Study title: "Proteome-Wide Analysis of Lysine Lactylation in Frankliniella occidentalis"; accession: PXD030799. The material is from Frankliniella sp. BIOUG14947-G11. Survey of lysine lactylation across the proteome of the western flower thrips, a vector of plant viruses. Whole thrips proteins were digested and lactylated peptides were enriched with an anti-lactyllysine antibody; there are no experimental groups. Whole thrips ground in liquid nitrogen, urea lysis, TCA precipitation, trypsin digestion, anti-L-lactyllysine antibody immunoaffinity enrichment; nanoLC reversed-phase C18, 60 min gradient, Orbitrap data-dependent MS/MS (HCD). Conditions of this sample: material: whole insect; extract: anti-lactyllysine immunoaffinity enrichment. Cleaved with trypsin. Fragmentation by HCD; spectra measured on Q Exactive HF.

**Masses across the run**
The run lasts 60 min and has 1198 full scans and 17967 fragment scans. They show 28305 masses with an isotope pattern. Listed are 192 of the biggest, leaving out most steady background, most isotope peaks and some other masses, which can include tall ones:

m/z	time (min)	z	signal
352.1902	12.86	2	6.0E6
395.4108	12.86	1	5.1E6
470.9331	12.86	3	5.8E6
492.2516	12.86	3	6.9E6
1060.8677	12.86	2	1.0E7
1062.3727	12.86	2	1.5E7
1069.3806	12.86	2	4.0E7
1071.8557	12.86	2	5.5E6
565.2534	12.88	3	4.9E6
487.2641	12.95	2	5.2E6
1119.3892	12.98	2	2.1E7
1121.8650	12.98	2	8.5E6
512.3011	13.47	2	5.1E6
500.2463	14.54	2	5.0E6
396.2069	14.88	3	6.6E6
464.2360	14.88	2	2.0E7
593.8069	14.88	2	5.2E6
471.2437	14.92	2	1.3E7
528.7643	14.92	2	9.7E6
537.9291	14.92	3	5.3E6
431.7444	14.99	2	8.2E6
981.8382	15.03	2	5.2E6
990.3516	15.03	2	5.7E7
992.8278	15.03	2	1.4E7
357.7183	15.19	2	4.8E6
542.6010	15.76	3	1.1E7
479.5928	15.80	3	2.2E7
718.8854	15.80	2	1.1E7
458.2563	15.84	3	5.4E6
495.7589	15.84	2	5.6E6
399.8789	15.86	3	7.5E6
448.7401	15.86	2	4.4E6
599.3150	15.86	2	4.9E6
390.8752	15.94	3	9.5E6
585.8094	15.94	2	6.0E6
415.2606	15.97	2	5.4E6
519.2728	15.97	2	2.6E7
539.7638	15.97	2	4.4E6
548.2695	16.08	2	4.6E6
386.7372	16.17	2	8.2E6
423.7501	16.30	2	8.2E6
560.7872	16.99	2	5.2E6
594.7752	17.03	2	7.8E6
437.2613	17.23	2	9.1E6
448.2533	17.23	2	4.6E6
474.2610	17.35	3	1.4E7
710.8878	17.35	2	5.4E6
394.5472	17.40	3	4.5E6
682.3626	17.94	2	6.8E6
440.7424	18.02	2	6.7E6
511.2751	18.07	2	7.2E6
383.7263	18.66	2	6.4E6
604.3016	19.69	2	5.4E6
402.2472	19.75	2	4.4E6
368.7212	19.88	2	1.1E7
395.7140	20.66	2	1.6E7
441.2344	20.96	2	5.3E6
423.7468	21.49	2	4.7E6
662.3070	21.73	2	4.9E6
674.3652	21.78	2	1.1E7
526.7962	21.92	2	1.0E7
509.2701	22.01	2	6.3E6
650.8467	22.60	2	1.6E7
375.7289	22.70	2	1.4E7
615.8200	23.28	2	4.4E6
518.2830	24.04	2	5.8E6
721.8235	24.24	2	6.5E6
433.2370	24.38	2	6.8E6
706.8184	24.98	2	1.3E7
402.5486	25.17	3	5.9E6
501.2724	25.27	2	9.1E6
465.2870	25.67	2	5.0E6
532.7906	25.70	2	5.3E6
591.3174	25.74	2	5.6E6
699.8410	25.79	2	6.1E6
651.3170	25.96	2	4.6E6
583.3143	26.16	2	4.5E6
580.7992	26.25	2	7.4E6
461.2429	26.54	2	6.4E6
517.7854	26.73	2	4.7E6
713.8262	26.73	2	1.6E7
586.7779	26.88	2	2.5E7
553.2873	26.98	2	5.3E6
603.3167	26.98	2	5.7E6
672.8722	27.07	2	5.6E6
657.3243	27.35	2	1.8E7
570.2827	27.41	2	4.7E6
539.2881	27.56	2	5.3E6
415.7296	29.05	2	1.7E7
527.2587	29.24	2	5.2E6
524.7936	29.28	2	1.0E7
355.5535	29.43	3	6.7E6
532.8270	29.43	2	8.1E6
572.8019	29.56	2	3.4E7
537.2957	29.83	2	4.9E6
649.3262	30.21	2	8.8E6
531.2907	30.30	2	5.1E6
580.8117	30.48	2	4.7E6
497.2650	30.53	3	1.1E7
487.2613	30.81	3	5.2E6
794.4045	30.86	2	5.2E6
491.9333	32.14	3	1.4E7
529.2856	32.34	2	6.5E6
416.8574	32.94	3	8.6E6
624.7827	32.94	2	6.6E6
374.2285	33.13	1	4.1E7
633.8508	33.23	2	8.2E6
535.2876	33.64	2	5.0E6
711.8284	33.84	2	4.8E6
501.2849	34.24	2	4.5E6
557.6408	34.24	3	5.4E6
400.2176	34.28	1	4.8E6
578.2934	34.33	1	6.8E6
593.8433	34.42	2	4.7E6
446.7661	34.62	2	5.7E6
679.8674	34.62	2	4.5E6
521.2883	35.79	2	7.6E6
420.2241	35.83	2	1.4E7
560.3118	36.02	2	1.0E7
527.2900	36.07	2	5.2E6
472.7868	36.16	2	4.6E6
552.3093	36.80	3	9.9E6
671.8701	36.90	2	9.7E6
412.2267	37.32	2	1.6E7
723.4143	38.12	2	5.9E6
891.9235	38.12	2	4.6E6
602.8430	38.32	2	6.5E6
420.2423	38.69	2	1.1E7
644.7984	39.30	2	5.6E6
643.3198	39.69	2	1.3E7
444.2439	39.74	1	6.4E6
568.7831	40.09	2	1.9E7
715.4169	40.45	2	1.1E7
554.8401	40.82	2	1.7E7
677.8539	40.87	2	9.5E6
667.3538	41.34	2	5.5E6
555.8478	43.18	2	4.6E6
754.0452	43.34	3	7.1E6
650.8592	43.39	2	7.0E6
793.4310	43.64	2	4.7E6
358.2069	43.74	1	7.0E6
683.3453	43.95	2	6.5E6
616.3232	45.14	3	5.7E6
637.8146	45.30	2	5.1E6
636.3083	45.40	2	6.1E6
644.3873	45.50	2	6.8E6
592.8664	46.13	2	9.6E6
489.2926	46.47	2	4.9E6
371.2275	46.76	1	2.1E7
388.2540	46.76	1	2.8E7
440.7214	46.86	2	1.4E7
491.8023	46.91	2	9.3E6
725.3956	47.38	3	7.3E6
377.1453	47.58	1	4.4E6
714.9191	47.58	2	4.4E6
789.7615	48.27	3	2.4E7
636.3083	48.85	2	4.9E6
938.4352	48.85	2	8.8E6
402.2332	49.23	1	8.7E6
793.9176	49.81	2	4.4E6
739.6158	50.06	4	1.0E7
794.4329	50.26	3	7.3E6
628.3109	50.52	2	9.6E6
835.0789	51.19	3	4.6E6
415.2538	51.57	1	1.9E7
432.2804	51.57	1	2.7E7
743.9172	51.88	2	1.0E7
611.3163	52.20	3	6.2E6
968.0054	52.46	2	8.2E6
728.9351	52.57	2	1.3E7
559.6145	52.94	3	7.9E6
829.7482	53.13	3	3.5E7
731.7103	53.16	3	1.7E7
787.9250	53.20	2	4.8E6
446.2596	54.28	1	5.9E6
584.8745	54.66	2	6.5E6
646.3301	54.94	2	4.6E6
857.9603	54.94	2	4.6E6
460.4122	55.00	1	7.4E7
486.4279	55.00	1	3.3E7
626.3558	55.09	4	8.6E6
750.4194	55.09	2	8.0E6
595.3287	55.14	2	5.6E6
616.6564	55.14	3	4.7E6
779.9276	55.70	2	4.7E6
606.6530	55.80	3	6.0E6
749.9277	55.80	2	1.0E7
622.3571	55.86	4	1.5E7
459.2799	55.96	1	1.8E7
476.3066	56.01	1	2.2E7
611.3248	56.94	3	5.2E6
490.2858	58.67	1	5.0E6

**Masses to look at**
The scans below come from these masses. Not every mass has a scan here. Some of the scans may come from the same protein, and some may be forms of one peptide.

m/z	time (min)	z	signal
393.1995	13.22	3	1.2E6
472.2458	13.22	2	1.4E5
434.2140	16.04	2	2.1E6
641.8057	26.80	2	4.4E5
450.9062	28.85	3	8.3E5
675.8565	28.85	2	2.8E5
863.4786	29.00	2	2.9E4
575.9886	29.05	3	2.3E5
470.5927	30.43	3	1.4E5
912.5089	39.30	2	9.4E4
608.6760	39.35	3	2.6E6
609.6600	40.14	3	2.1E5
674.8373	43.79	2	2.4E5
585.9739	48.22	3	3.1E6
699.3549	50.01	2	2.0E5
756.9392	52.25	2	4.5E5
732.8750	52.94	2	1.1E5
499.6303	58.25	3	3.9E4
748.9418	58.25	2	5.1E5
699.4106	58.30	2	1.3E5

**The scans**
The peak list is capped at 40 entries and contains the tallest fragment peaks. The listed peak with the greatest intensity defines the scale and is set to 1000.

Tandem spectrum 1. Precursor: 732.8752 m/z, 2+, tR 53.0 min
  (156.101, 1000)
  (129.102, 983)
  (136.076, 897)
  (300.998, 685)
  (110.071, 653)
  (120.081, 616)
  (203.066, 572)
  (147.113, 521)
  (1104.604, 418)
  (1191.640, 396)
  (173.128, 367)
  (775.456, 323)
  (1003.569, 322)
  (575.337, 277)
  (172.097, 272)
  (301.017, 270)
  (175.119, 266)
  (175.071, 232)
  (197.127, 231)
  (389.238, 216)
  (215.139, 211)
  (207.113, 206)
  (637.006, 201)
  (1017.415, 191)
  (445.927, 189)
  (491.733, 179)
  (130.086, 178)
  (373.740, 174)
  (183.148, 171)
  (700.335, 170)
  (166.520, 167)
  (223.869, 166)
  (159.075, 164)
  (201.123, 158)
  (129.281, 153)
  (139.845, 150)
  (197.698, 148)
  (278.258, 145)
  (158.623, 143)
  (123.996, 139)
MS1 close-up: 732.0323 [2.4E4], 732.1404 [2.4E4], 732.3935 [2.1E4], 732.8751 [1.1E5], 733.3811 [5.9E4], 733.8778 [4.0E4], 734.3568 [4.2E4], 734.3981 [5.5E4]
Possible peptides:
  SDASTDLK[+72.0211]SVLEK, probability 0.90
Assignments: {"y1+ +K": 147.113, "y3+ +LE": 389.238, "y5+ +SV": 575.337, "y6+ +K[+72.0211]": 775.456, "y8+ +DL": 1003.569, "y9+ +T": 1104.604, "y10+ +S": 1191.640, "b2+ +SD": 203.066, "y1-H2O+": 129.102, "y1-NH3+": 130.086, "a2+": 175.071}

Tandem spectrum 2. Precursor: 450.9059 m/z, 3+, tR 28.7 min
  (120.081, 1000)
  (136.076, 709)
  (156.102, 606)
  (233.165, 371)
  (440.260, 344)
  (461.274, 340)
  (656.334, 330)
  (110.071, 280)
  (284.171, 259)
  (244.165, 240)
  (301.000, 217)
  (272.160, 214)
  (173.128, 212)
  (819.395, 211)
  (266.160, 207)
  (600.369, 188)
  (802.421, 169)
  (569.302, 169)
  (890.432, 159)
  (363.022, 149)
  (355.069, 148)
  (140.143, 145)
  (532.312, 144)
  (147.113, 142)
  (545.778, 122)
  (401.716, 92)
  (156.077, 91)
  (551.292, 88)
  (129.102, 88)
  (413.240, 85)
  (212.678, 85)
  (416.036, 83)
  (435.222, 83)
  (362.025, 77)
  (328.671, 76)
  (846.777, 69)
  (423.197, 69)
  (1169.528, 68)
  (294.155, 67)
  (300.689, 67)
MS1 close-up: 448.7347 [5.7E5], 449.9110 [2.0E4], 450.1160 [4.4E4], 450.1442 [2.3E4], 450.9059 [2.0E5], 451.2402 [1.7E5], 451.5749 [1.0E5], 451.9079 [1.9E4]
Possible peptides:
  FLK[+72.0211]AYSEGVHK, probability 0.90
Assignments: {"y1+ +K": 147.113, "y2+ +H": 284.171, "y4+ +GV": 440.260, "y5+ +E": 569.302, "y6+ +S": 656.334, "y6++": 328.671, "y7+ +Y": 819.395, "y8+ +A": 890.432, "y9++ +K[+72.0211]": 545.778, "b3+ +FLK[+72.0211]": 461.274, "b4+ +A": 532.312, "y1-H2O+": 129.102, "y2-H2O+": 266.160, "y5-H2O+": 551.292, "a2+": 233.165, "internal K[+72.0211]A-CO": 244.165, "internal K[+72.0211]A": 272.160, "internal GVH": 294.155, "internal EGVH": 423.197, "internal K[+72.0211]AY": 435.222, "imm H": 110.071, "imm F": 120.081, "imm Y": 136.076}

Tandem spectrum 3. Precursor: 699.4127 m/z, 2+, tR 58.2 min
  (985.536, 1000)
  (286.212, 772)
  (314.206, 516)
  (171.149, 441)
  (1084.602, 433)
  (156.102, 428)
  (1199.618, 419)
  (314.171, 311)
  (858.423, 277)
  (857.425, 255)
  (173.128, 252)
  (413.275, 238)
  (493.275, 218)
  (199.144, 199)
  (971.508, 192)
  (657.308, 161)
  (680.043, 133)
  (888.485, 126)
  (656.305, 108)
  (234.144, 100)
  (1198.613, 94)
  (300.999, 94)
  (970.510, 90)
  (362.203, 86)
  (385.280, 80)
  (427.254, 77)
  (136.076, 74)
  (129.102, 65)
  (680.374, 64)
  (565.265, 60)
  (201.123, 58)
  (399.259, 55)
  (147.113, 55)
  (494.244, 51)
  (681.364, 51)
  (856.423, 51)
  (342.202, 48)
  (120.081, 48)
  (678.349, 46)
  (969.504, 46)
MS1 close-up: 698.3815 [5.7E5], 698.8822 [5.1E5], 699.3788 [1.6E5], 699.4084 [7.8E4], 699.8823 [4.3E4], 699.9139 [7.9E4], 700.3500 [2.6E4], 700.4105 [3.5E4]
Possible peptides:
  K[+72.0211]IVPPILMETGK, probability 0.90
Assignments: {"y1+ +K": 147.113, "y5+": 565.265, "y6+ +L": 678.349, "y8+ +PI": 888.485, "y9+ +P": 985.536, "y9++": 493.275, "y10+ +V": 1084.602, "b2+ +K[+72.0211]I": 314.206, "b3+ +V": 413.275, "y1-H2O+": 129.102, "a1+": 173.128, "a2+": 286.212, "a3+": 385.280, "internal PPILME": 681.364}

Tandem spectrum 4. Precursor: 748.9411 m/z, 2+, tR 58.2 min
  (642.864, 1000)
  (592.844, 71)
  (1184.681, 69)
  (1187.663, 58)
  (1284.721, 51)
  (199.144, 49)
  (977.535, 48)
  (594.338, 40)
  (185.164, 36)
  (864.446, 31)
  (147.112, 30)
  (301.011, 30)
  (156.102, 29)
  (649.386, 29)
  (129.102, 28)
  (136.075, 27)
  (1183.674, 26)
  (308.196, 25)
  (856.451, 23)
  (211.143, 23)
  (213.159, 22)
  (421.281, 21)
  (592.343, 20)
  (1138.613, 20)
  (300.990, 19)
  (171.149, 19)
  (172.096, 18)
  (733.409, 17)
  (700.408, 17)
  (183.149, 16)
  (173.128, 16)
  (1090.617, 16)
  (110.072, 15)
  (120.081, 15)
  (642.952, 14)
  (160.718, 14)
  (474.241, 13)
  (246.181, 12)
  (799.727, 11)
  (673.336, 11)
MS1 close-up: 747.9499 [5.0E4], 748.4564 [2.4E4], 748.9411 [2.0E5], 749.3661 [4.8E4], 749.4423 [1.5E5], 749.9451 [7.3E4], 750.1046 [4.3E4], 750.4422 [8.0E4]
Possible peptides:
  IVPPILMETGK[+72.0211]VK, probability 0.85
Assignments: {"y1+ +K": 147.112, "y2+ +V": 246.181, "y6+": 733.409, "y7+ +M": 864.446, "y8+ +L": 977.535, "y9+ +I": 1090.617, "y10+ +P": 1187.663, "y10++": 594.338, "y11+ +P": 1284.721, "y11++": 642.864, "b2+ +IV": 213.159, "y1-H2O+": 129.102, "a2+": 185.164, "internal PI-CO": 183.149, "internal PI": 211.143, "internal PPI": 308.196, "internal PPIL": 421.281}

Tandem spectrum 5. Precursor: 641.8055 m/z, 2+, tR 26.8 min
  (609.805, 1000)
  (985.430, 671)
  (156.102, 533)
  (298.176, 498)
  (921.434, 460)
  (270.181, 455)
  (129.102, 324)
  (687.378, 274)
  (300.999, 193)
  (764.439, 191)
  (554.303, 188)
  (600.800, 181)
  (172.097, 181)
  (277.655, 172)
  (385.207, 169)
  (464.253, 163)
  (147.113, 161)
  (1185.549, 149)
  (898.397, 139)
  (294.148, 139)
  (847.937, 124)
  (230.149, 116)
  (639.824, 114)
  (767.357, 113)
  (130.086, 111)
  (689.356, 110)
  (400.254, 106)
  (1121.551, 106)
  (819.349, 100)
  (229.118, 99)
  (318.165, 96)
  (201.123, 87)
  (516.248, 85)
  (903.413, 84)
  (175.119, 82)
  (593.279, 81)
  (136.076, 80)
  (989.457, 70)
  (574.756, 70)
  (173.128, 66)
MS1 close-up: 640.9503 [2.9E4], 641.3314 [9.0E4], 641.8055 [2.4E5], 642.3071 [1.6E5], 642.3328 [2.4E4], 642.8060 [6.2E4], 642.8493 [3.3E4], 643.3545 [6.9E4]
Possible peptides:
  PK[+72.0211]SMSTDGLM[+15.9949]K, probability 0.90
Assignments: {"y1+ +K": 147.113, "y2+ +M[+15.9949]": 294.148, "y4+ +GL": 464.253, "y7+ +STD": 767.357, "y8+ +M": 898.397, "y9+ +S": 985.430, "y10+ +K[+72.0211]": 1185.549, "y10++": 593.279, "b2+ +PK[+72.0211]": 298.176, "b3+ +S": 385.207, "b4+ +M": 516.248, "b7+ +STD": 819.349, "b9+ +GL": 989.457, "y1-H2O+": 129.102, "y1-NH3+": 130.086, "y2-CH4SO+": 230.149, "y4-CH4SO+": 400.254, "y9-CH4SO+": 921.434, "y10-CH4SO+": 1121.551, "a2+": 270.181, "precursor-CH4SO++": 609.805}

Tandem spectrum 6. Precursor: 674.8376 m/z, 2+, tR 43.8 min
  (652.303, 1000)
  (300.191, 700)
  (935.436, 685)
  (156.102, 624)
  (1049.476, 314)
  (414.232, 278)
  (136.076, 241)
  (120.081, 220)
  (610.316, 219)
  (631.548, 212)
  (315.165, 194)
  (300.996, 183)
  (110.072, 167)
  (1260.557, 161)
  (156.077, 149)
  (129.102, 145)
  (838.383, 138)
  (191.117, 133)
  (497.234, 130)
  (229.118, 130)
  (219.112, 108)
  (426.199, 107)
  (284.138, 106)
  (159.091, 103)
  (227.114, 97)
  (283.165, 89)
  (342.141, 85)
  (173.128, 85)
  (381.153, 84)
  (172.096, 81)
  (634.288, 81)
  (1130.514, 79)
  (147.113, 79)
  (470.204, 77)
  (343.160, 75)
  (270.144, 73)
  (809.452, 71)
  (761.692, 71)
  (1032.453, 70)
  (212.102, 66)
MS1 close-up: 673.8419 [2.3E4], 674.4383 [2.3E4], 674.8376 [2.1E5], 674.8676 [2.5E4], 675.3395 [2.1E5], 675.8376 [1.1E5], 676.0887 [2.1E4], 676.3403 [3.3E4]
Possible peptides:
  VK[+72.0211]NPWPNVDAH, probability 0.90
Assignments: {"y1+ +H": 156.077, "y2+ +A": 227.114, "y3+ +D": 342.141, "y6+ +PNV": 652.303, "y7+ +W": 838.383, "y8+ +P": 935.436, "y9+ +N": 1049.476, "b2+ +VK[+72.0211]": 300.191, "b3+ +N": 414.232, "y6-H2O+": 634.288, "y9-NH3+": 1032.453, "b2-NH3+": 283.165, "internal NP": 212.102, "internal PW": 284.138, "internal K[+72.0211]N": 315.165, "internal PNVD": 426.199, "internal PNVDA": 497.234, "imm H": 110.072, "imm W": 159.091}

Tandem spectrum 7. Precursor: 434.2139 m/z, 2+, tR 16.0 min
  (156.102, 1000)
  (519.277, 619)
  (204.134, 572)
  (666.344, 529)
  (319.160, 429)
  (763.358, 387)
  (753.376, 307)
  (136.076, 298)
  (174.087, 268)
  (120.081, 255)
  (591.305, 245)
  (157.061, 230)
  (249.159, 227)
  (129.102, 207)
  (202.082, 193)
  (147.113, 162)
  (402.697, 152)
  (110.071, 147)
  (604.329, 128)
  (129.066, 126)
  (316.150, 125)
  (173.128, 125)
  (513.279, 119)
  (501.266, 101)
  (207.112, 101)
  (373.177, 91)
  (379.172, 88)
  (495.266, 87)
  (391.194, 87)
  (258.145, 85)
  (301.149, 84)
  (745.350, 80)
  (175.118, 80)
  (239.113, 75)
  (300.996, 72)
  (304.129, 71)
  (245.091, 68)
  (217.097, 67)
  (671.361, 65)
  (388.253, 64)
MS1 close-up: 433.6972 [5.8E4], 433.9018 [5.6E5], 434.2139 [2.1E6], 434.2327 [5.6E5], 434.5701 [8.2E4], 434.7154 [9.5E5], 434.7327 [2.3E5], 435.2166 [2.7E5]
Possible peptides:
  NSFK[+72.0211]DGK, probability 0.90
Assignments: {"y1+ +K": 147.113, "y2+ +G": 204.134, "y3+ +D": 319.160, "y4+ +K[+72.0211]": 519.277, "y5+ +F": 666.344, "y6+ +S": 753.376, "b2+ +NS": 202.082, "y1-H2O+": 129.102, "y3-H2O+": 301.149, "y4-H2O+": 501.266, "a2+": 174.087, "internal K[+72.0211]D": 316.150, "imm F": 120.081}

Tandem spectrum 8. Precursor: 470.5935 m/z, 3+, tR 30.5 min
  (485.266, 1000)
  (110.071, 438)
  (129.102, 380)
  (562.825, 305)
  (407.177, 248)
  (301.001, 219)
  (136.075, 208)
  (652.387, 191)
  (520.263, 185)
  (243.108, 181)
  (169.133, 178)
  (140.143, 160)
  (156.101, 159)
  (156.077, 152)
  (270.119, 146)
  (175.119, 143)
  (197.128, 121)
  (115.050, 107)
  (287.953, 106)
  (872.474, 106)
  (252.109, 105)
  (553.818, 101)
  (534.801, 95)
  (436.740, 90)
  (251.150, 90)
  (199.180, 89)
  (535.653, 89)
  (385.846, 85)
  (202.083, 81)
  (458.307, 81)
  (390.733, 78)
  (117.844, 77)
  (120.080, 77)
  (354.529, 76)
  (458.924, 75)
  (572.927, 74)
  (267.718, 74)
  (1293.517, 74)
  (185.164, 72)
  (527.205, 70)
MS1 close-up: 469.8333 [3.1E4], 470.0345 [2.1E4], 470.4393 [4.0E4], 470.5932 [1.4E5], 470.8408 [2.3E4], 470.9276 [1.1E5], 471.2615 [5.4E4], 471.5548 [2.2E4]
Possible peptides:
  GGQVVPGYGHAVLR, probability 0.99
Assignments: {"y1+ +R": 175.119, "y4+ +AVL": 458.307, "y6+ +GH": 652.387, "y8+ +GY": 872.474, "y8++": 436.740, "y9++ +P": 485.266, "y10++ +V": 534.801, "b2+ +GG": 115.050, "b3+ +Q": 243.108, "internal VP-CO": 169.133, "internal VP": 197.128, "imm H": 110.071, "imm Y": 136.075}

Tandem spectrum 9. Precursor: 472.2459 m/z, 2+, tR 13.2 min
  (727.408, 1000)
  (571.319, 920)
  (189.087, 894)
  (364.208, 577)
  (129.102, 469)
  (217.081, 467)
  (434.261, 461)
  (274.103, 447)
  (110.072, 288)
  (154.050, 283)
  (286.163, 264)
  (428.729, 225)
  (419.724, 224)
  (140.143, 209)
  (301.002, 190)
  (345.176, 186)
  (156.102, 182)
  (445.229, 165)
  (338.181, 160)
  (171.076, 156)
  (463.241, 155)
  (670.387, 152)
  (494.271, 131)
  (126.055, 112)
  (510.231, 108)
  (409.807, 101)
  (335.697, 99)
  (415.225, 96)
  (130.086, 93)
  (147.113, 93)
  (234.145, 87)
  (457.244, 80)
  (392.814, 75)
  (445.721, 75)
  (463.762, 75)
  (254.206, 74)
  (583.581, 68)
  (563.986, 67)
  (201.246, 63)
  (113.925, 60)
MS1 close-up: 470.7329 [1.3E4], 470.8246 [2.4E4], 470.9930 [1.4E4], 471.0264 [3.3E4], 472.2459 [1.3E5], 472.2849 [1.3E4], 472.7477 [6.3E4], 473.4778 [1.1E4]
Possible peptides:
  SEGVHK[+72.0211]SK, probability 0.90
Assignments: {"y1+ +K": 147.113, "y2+ +S": 234.145, "y3+ +K[+72.0211]": 434.261, "y4+ +H": 571.319, "y4++": 286.163, "y5+ +V": 670.387, "y5++": 335.697, "y6+ +G": 727.408, "y6++": 364.208, "y7++ +E": 428.729, "b2+ +SE": 217.081, "b3+ +G": 274.103, "b5+ +VH": 510.231, "y1-H2O+": 129.102, "y1-NH3+": 130.086, "y7-H2O++": 419.724, "a2+": 189.087, "precursor-H2O++": 463.241, "internal HK[+72.0211]": 338.181, "internal GVHK[+72.0211]": 494.271, "imm H": 110.072}

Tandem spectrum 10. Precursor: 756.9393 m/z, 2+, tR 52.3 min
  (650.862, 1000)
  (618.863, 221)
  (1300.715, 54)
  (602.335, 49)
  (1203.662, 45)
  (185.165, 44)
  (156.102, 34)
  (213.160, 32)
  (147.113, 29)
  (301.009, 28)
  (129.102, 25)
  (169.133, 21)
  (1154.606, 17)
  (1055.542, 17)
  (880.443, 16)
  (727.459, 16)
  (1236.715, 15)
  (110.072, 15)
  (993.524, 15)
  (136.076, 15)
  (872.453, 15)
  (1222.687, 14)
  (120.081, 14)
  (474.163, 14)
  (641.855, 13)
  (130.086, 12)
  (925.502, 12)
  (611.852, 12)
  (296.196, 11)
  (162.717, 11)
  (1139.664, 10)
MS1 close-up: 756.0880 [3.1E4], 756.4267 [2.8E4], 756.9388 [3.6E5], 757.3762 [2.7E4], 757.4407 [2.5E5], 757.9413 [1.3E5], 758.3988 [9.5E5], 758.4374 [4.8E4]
Possible peptides:
  IVPPILM[+15.9949]ETGK[+72.0211]VK, probability 0.35
Assignments: {"y1+ +K": 147.113, "y7+": 880.443, "y8+ +L": 993.524, "y10+ +PI": 1203.662, "y10++": 602.335, "y11+ +P": 1300.715, "y11++": 650.862, "b2+ +IV": 213.160, "y1-H2O+": 129.102, "y1-NH3+": 130.086, "y10-CH4SO+": 1139.664, "y11-CH4SO+": 1236.715, "y11-CH4SO++": 618.863, "y11-H2O++": 641.855, "a2+": 185.165}

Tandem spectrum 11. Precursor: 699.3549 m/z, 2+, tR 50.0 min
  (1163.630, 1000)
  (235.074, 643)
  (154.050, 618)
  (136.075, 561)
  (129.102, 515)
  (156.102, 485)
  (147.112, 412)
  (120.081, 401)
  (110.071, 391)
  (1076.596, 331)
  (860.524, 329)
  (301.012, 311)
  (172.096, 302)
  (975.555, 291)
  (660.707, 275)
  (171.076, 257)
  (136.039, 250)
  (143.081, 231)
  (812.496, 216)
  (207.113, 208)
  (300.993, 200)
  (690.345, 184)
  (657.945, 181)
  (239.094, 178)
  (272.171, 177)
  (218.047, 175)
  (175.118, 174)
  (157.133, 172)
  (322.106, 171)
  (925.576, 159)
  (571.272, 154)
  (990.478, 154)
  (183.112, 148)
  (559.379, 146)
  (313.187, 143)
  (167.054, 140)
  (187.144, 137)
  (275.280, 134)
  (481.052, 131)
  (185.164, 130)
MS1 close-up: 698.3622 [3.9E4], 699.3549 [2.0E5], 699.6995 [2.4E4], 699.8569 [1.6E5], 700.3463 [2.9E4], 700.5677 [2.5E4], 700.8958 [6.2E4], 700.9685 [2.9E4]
Possible peptides:
  SM[+15.9949]STDGLMK[+72.0211]LVK, probability 0.90
Assignments: {"y1+ +K": 147.112, "y4+ +K[+72.0211]LV": 559.379, "y7+ +GLM": 860.524, "y8+ +D": 975.555, "y9+ +T": 1076.596, "y10+ +S": 1163.630, "b2+ +SM[+15.9949]": 235.074, "b3+ +S": 322.106, "y1-H2O+": 129.102, "b2-CH4SO+": 171.076, "precursor-H2O++": 690.345}

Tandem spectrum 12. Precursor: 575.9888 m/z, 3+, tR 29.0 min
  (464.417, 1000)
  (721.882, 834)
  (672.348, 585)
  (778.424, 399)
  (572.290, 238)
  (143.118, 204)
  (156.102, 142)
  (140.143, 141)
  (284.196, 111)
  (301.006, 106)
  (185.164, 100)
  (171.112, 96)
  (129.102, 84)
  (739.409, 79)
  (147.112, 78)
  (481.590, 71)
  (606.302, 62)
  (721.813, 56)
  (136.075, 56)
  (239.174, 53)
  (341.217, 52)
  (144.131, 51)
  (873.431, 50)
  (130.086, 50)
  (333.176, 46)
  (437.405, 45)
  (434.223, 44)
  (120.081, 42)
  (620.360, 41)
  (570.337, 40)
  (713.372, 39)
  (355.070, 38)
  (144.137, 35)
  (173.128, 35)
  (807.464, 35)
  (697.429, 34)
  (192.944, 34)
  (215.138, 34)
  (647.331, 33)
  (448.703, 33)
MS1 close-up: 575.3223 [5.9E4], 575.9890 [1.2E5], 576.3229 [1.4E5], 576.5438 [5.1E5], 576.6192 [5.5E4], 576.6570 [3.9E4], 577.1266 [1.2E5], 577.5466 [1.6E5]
Possible peptides:
  GLIVK[+72.0211]NRPEGGVTGEK, probability 0.90
Assignments: {"y1+ +K": 147.112, "y3+ +GE": 333.176, "y4+ +T": 434.223, "y7+ +GGV": 647.331, "y9+ +PE": 873.431, "y11++ +NR": 572.290, "y12++ +K[+72.0211]": 672.348, "y13++ +V": 721.882, "y13+++": 481.590, "y14++ +I": 778.424, "b2+ +GL": 171.112, "b3+ +I": 284.196, "b6+ +VK[+72.0211]N": 697.429, "y1-H2O+": 129.102, "y1-NH3+": 130.086, "y13-NH3++": 713.372, "a2+": 143.118, "internal VK[+72.0211]NR": 570.337}

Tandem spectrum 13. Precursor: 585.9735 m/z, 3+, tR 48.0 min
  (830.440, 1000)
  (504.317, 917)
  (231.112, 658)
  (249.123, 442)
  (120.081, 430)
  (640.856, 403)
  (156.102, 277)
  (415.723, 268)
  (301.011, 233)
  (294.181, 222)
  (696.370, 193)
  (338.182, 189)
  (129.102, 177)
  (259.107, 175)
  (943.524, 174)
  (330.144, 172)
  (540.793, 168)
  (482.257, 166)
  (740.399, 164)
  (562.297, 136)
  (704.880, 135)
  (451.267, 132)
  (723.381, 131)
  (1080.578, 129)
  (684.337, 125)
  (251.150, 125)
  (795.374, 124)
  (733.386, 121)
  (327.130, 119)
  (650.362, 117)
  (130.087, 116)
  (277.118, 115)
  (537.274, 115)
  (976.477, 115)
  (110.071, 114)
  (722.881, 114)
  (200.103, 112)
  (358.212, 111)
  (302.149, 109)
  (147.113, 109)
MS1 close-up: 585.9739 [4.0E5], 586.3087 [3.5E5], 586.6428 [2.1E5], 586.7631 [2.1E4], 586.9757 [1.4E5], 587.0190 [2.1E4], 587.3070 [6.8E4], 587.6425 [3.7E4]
Possible peptides:
  EFAQK[+72.0211]HLPNDPLFK, probability 0.90
Assignments: {"y1+ +K": 147.113, "y2+ +F": 294.181, "y4+ +PL": 504.317, "y6+ +ND": 733.386, "y7+ +P": 830.440, "y7++": 415.723, "y8+ +L": 943.524, "y9+ +H": 1080.578, "y9++": 540.793, "y10++ +K[+72.0211]": 640.856, "y11++ +Q": 704.880, "y12++ +A": 740.399, "b2+ +EF": 277.118, "y1-H2O+": 129.102, "y1-NH3+": 130.087, "y11-NH3++": 696.370, "b2-H2O+": 259.107, "b3-H2O+": 330.144, "b6-H2O+": 795.374, "a2+": 249.123, "internal AQ": 200.103, "internal HL": 251.150, "internal PND": 327.130, "internal K[+72.0211]H": 338.182, "internal PLF": 358.212, "internal K[+72.0211]HL": 451.267, "internal AQK[+72.0211]H": 537.274, "internal PNDPLF": 684.337, "imm H": 110.071, "imm F": 120.081}

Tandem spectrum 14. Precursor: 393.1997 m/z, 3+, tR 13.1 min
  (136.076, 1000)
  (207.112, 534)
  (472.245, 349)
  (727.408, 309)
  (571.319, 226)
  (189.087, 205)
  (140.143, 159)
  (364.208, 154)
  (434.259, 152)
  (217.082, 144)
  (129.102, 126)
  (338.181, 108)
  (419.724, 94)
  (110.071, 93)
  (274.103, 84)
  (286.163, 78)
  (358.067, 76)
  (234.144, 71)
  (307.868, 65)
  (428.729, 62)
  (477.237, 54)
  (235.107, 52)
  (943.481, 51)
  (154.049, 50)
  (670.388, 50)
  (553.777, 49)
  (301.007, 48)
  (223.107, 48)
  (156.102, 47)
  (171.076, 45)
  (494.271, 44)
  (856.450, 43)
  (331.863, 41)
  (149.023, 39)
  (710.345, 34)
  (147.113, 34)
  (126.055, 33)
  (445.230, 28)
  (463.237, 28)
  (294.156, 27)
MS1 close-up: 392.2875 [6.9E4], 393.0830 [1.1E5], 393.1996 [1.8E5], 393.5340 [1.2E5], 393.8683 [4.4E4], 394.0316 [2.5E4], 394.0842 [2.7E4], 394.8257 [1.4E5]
Against scan 9, this peptide measures about 234.10 Da heavier. The two peak together, so the shorter may have broken off the longer in the ion source. The peaks in common include scan 9's y2+, y3+, y4+, y4++, y5+, y6+, y6++ and y7++.
Possible peptides:
  AYSEGVHK[+72.0211]SK, probability 0.90
Assignments: {"y1+ +K": 147.113, "y2+ +S": 234.144, "y3+ +K[+72.0211]": 434.259, "y4+ +H": 571.319, "y4++": 286.163, "y5+ +V": 670.388, "y6+ +G": 727.408, "y6++": 364.208, "y7+ +E": 856.450, "y7++": 428.729, "y8+ +S": 943.481, "y8++": 472.245, "y9++ +Y": 553.777, "b2+ +AY": 235.107, "y1-H2O+": 129.102, "y7-H2O++": 419.724, "y8-H2O++": 463.237, "a2+": 207.112, "internal SE-CO": 189.087, "internal SE": 217.082, "internal SEG": 274.103, "internal GVH": 294.156, "internal HK[+72.0211]": 338.181, "internal GVHK[+72.0211]": 494.271, "imm H": 110.071, "imm Y": 136.076}

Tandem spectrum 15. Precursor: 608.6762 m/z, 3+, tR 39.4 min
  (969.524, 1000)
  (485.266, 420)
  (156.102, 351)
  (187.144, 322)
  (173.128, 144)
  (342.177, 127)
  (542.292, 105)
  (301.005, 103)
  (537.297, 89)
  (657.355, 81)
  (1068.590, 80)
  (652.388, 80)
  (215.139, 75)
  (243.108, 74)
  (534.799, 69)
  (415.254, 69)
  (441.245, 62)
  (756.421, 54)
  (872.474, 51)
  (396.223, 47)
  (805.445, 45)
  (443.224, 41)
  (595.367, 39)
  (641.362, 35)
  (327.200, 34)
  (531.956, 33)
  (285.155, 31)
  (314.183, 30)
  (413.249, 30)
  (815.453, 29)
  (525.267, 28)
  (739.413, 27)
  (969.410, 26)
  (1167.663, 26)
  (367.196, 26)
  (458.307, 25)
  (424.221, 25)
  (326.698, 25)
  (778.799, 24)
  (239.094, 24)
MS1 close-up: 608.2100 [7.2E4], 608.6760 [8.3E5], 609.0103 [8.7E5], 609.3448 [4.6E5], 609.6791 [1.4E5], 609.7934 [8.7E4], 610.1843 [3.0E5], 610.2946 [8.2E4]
Against scan 8, this peptide measures about 414.25 Da heavier. Shared peaks include scan 8's y4+, y6+, y8+, y9++ and y10++. Moved by the same mass: scan 8's b3+ to 657.355 (b6+ here).
Possible peptides:
  TLK[+72.0211]GGQVVPGYGHAVLR, probability 0.90
Assignments: {"y4+": 458.307, "y5+ +H": 595.367, "y6+ +G": 652.388, "y6++": 326.698, "y7+ +Y": 815.453, "y8+ +G": 872.474, "y9+ +P": 969.524, "y9++": 485.266, "y10+ +V": 1068.590, "y10++": 534.799, "y11+ +V": 1167.663, "y15++": 805.445, "y15+++": 537.297, "b2+ +TL": 215.139, "b3+ +K[+72.0211]": 415.254, "b6+ +GGQ": 657.355, "b7+ +V": 756.421, "a2+": 187.144, "internal GGQ": 243.108, "internal GQV": 285.155, "internal QVV": 327.200, "internal GGQV": 342.177, "internal K[+72.0211]GGQ": 443.224}

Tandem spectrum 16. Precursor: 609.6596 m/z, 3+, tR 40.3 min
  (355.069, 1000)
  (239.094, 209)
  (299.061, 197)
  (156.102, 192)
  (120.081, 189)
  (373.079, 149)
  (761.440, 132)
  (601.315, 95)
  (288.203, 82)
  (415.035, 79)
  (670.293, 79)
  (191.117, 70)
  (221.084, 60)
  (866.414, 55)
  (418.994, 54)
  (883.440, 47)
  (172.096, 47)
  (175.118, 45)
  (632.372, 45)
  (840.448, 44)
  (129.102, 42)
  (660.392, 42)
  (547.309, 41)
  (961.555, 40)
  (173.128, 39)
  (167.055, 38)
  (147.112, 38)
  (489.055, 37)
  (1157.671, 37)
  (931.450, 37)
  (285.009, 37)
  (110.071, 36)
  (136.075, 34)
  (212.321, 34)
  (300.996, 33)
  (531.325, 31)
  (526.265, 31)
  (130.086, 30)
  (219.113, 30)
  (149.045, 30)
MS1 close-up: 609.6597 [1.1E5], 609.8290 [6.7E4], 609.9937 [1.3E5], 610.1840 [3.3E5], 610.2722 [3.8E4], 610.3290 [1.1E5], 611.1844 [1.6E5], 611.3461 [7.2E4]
Possible peptides:
  FAQDHAPVK[+72.0211]TLTEAVK, probability 0.90
Assignments: {"y1+ +K": 147.112, "y5+": 547.309, "y6+ +L": 660.392, "y7+ +T": 761.440, "y8+ +K[+72.0211]": 961.555, "y10+ +PV": 1157.671, "y15++": 840.448, "b2+ +FA": 219.113, "b6+": 670.293, "b8+ +PV": 866.414, "y1-H2O+": 129.102, "y1-NH3+": 130.086, "a2+": 191.117, "imm H": 110.071, "imm F": 120.081}

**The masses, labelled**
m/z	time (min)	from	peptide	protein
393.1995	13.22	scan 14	AYSEGVHK[+72.0211]SK	Citrate synthase (A0A6J1S3K9)
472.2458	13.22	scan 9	SEGVHK[+72.0211]SK	Citrate synthase (A0A6J1S3K9)
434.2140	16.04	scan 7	NSFK[+72.0211]DGK	Citrate synthase (A0A6J1S3K9)
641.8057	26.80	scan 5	PK[+72.0211]SMSTDGLM[+15.9949]K	Citrate synthase (A0A6J1S3K9)
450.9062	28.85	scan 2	FLK[+72.0211]AYSEGVHK	Citrate synthase (A0A6J1S3K9)
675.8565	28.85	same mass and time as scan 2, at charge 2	FLK[+72.0211]AYSEGVHK	Citrate synthase (A0A6J1S3K9)
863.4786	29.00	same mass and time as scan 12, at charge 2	GLIVK[+72.0211]NRPEGGVTGEK	Malic enzyme (A0A9C6XAI1)
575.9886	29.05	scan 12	GLIVK[+72.0211]NRPEGGVTGEK	Malic enzyme (A0A9C6XAI1)
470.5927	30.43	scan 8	GGQVVPGYGHAVLR	Citrate synthase (A0A6J1S3K9)
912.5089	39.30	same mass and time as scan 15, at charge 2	TLK[+72.0211]GGQVVPGYGHAVLR	Citrate synthase (A0A6J1S3K9)
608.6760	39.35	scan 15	TLK[+72.0211]GGQVVPGYGHAVLR	Citrate synthase (A0A6J1S3K9)
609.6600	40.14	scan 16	FAQDHAPVK[+72.0211]TLTEAVK	Malic enzyme (A0A9C6XAI1)
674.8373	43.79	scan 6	VK[+72.0211]NPWPNVDAH	Citrate synthase (A0A6J1S3K9)
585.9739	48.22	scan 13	EFAQK[+72.0211]HLPNDPLFK	Citrate synthase (A0A6J1S3K9)
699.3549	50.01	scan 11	SM[+15.9949]STDGLMK[+72.0211]LVK	Citrate synthase (A0A6J1S3K9)
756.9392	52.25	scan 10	IVPPILM[+15.9949]ETGK[+72.0211]VK (only a guess)	Citrate synthase (A0A6J1S3K9), if the peptide is right
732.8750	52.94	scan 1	SDASTDLK[+72.0211]SVLEK	Citrate synthase (A0A6J1S3K9)
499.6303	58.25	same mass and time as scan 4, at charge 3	IVPPILMETGK[+72.0211]VK	Citrate synthase (A0A6J1S3K9)
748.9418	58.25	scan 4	IVPPILMETGK[+72.0211]VK	Citrate synthase (A0A6J1S3K9)
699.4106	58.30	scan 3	K[+72.0211]IVPPILMETGK	Citrate synthase (A0A6J1S3K9)

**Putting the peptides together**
- Scans 1, 2, 3, 4, 5, 6, 7, 8, 9, 11, 13, 14 and 15: 13 peptides of Citrate synthase (LOC113204726, A0A6J1S3K9, Frankliniella occidentalis). These scans cover residues 29-41, 183-195, 221-227, 337-353, 364-377, 384-406 and 451-464 of its 465 residues. Scan 10 may belong here too.
- Scans 12 and 16: 2 peptides of Malic enzyme (LOC127748649, A0A9C6XAI1, Frankliniella occidentalis). These scans cover residues 110-125 and 128-143 of its 335 residues.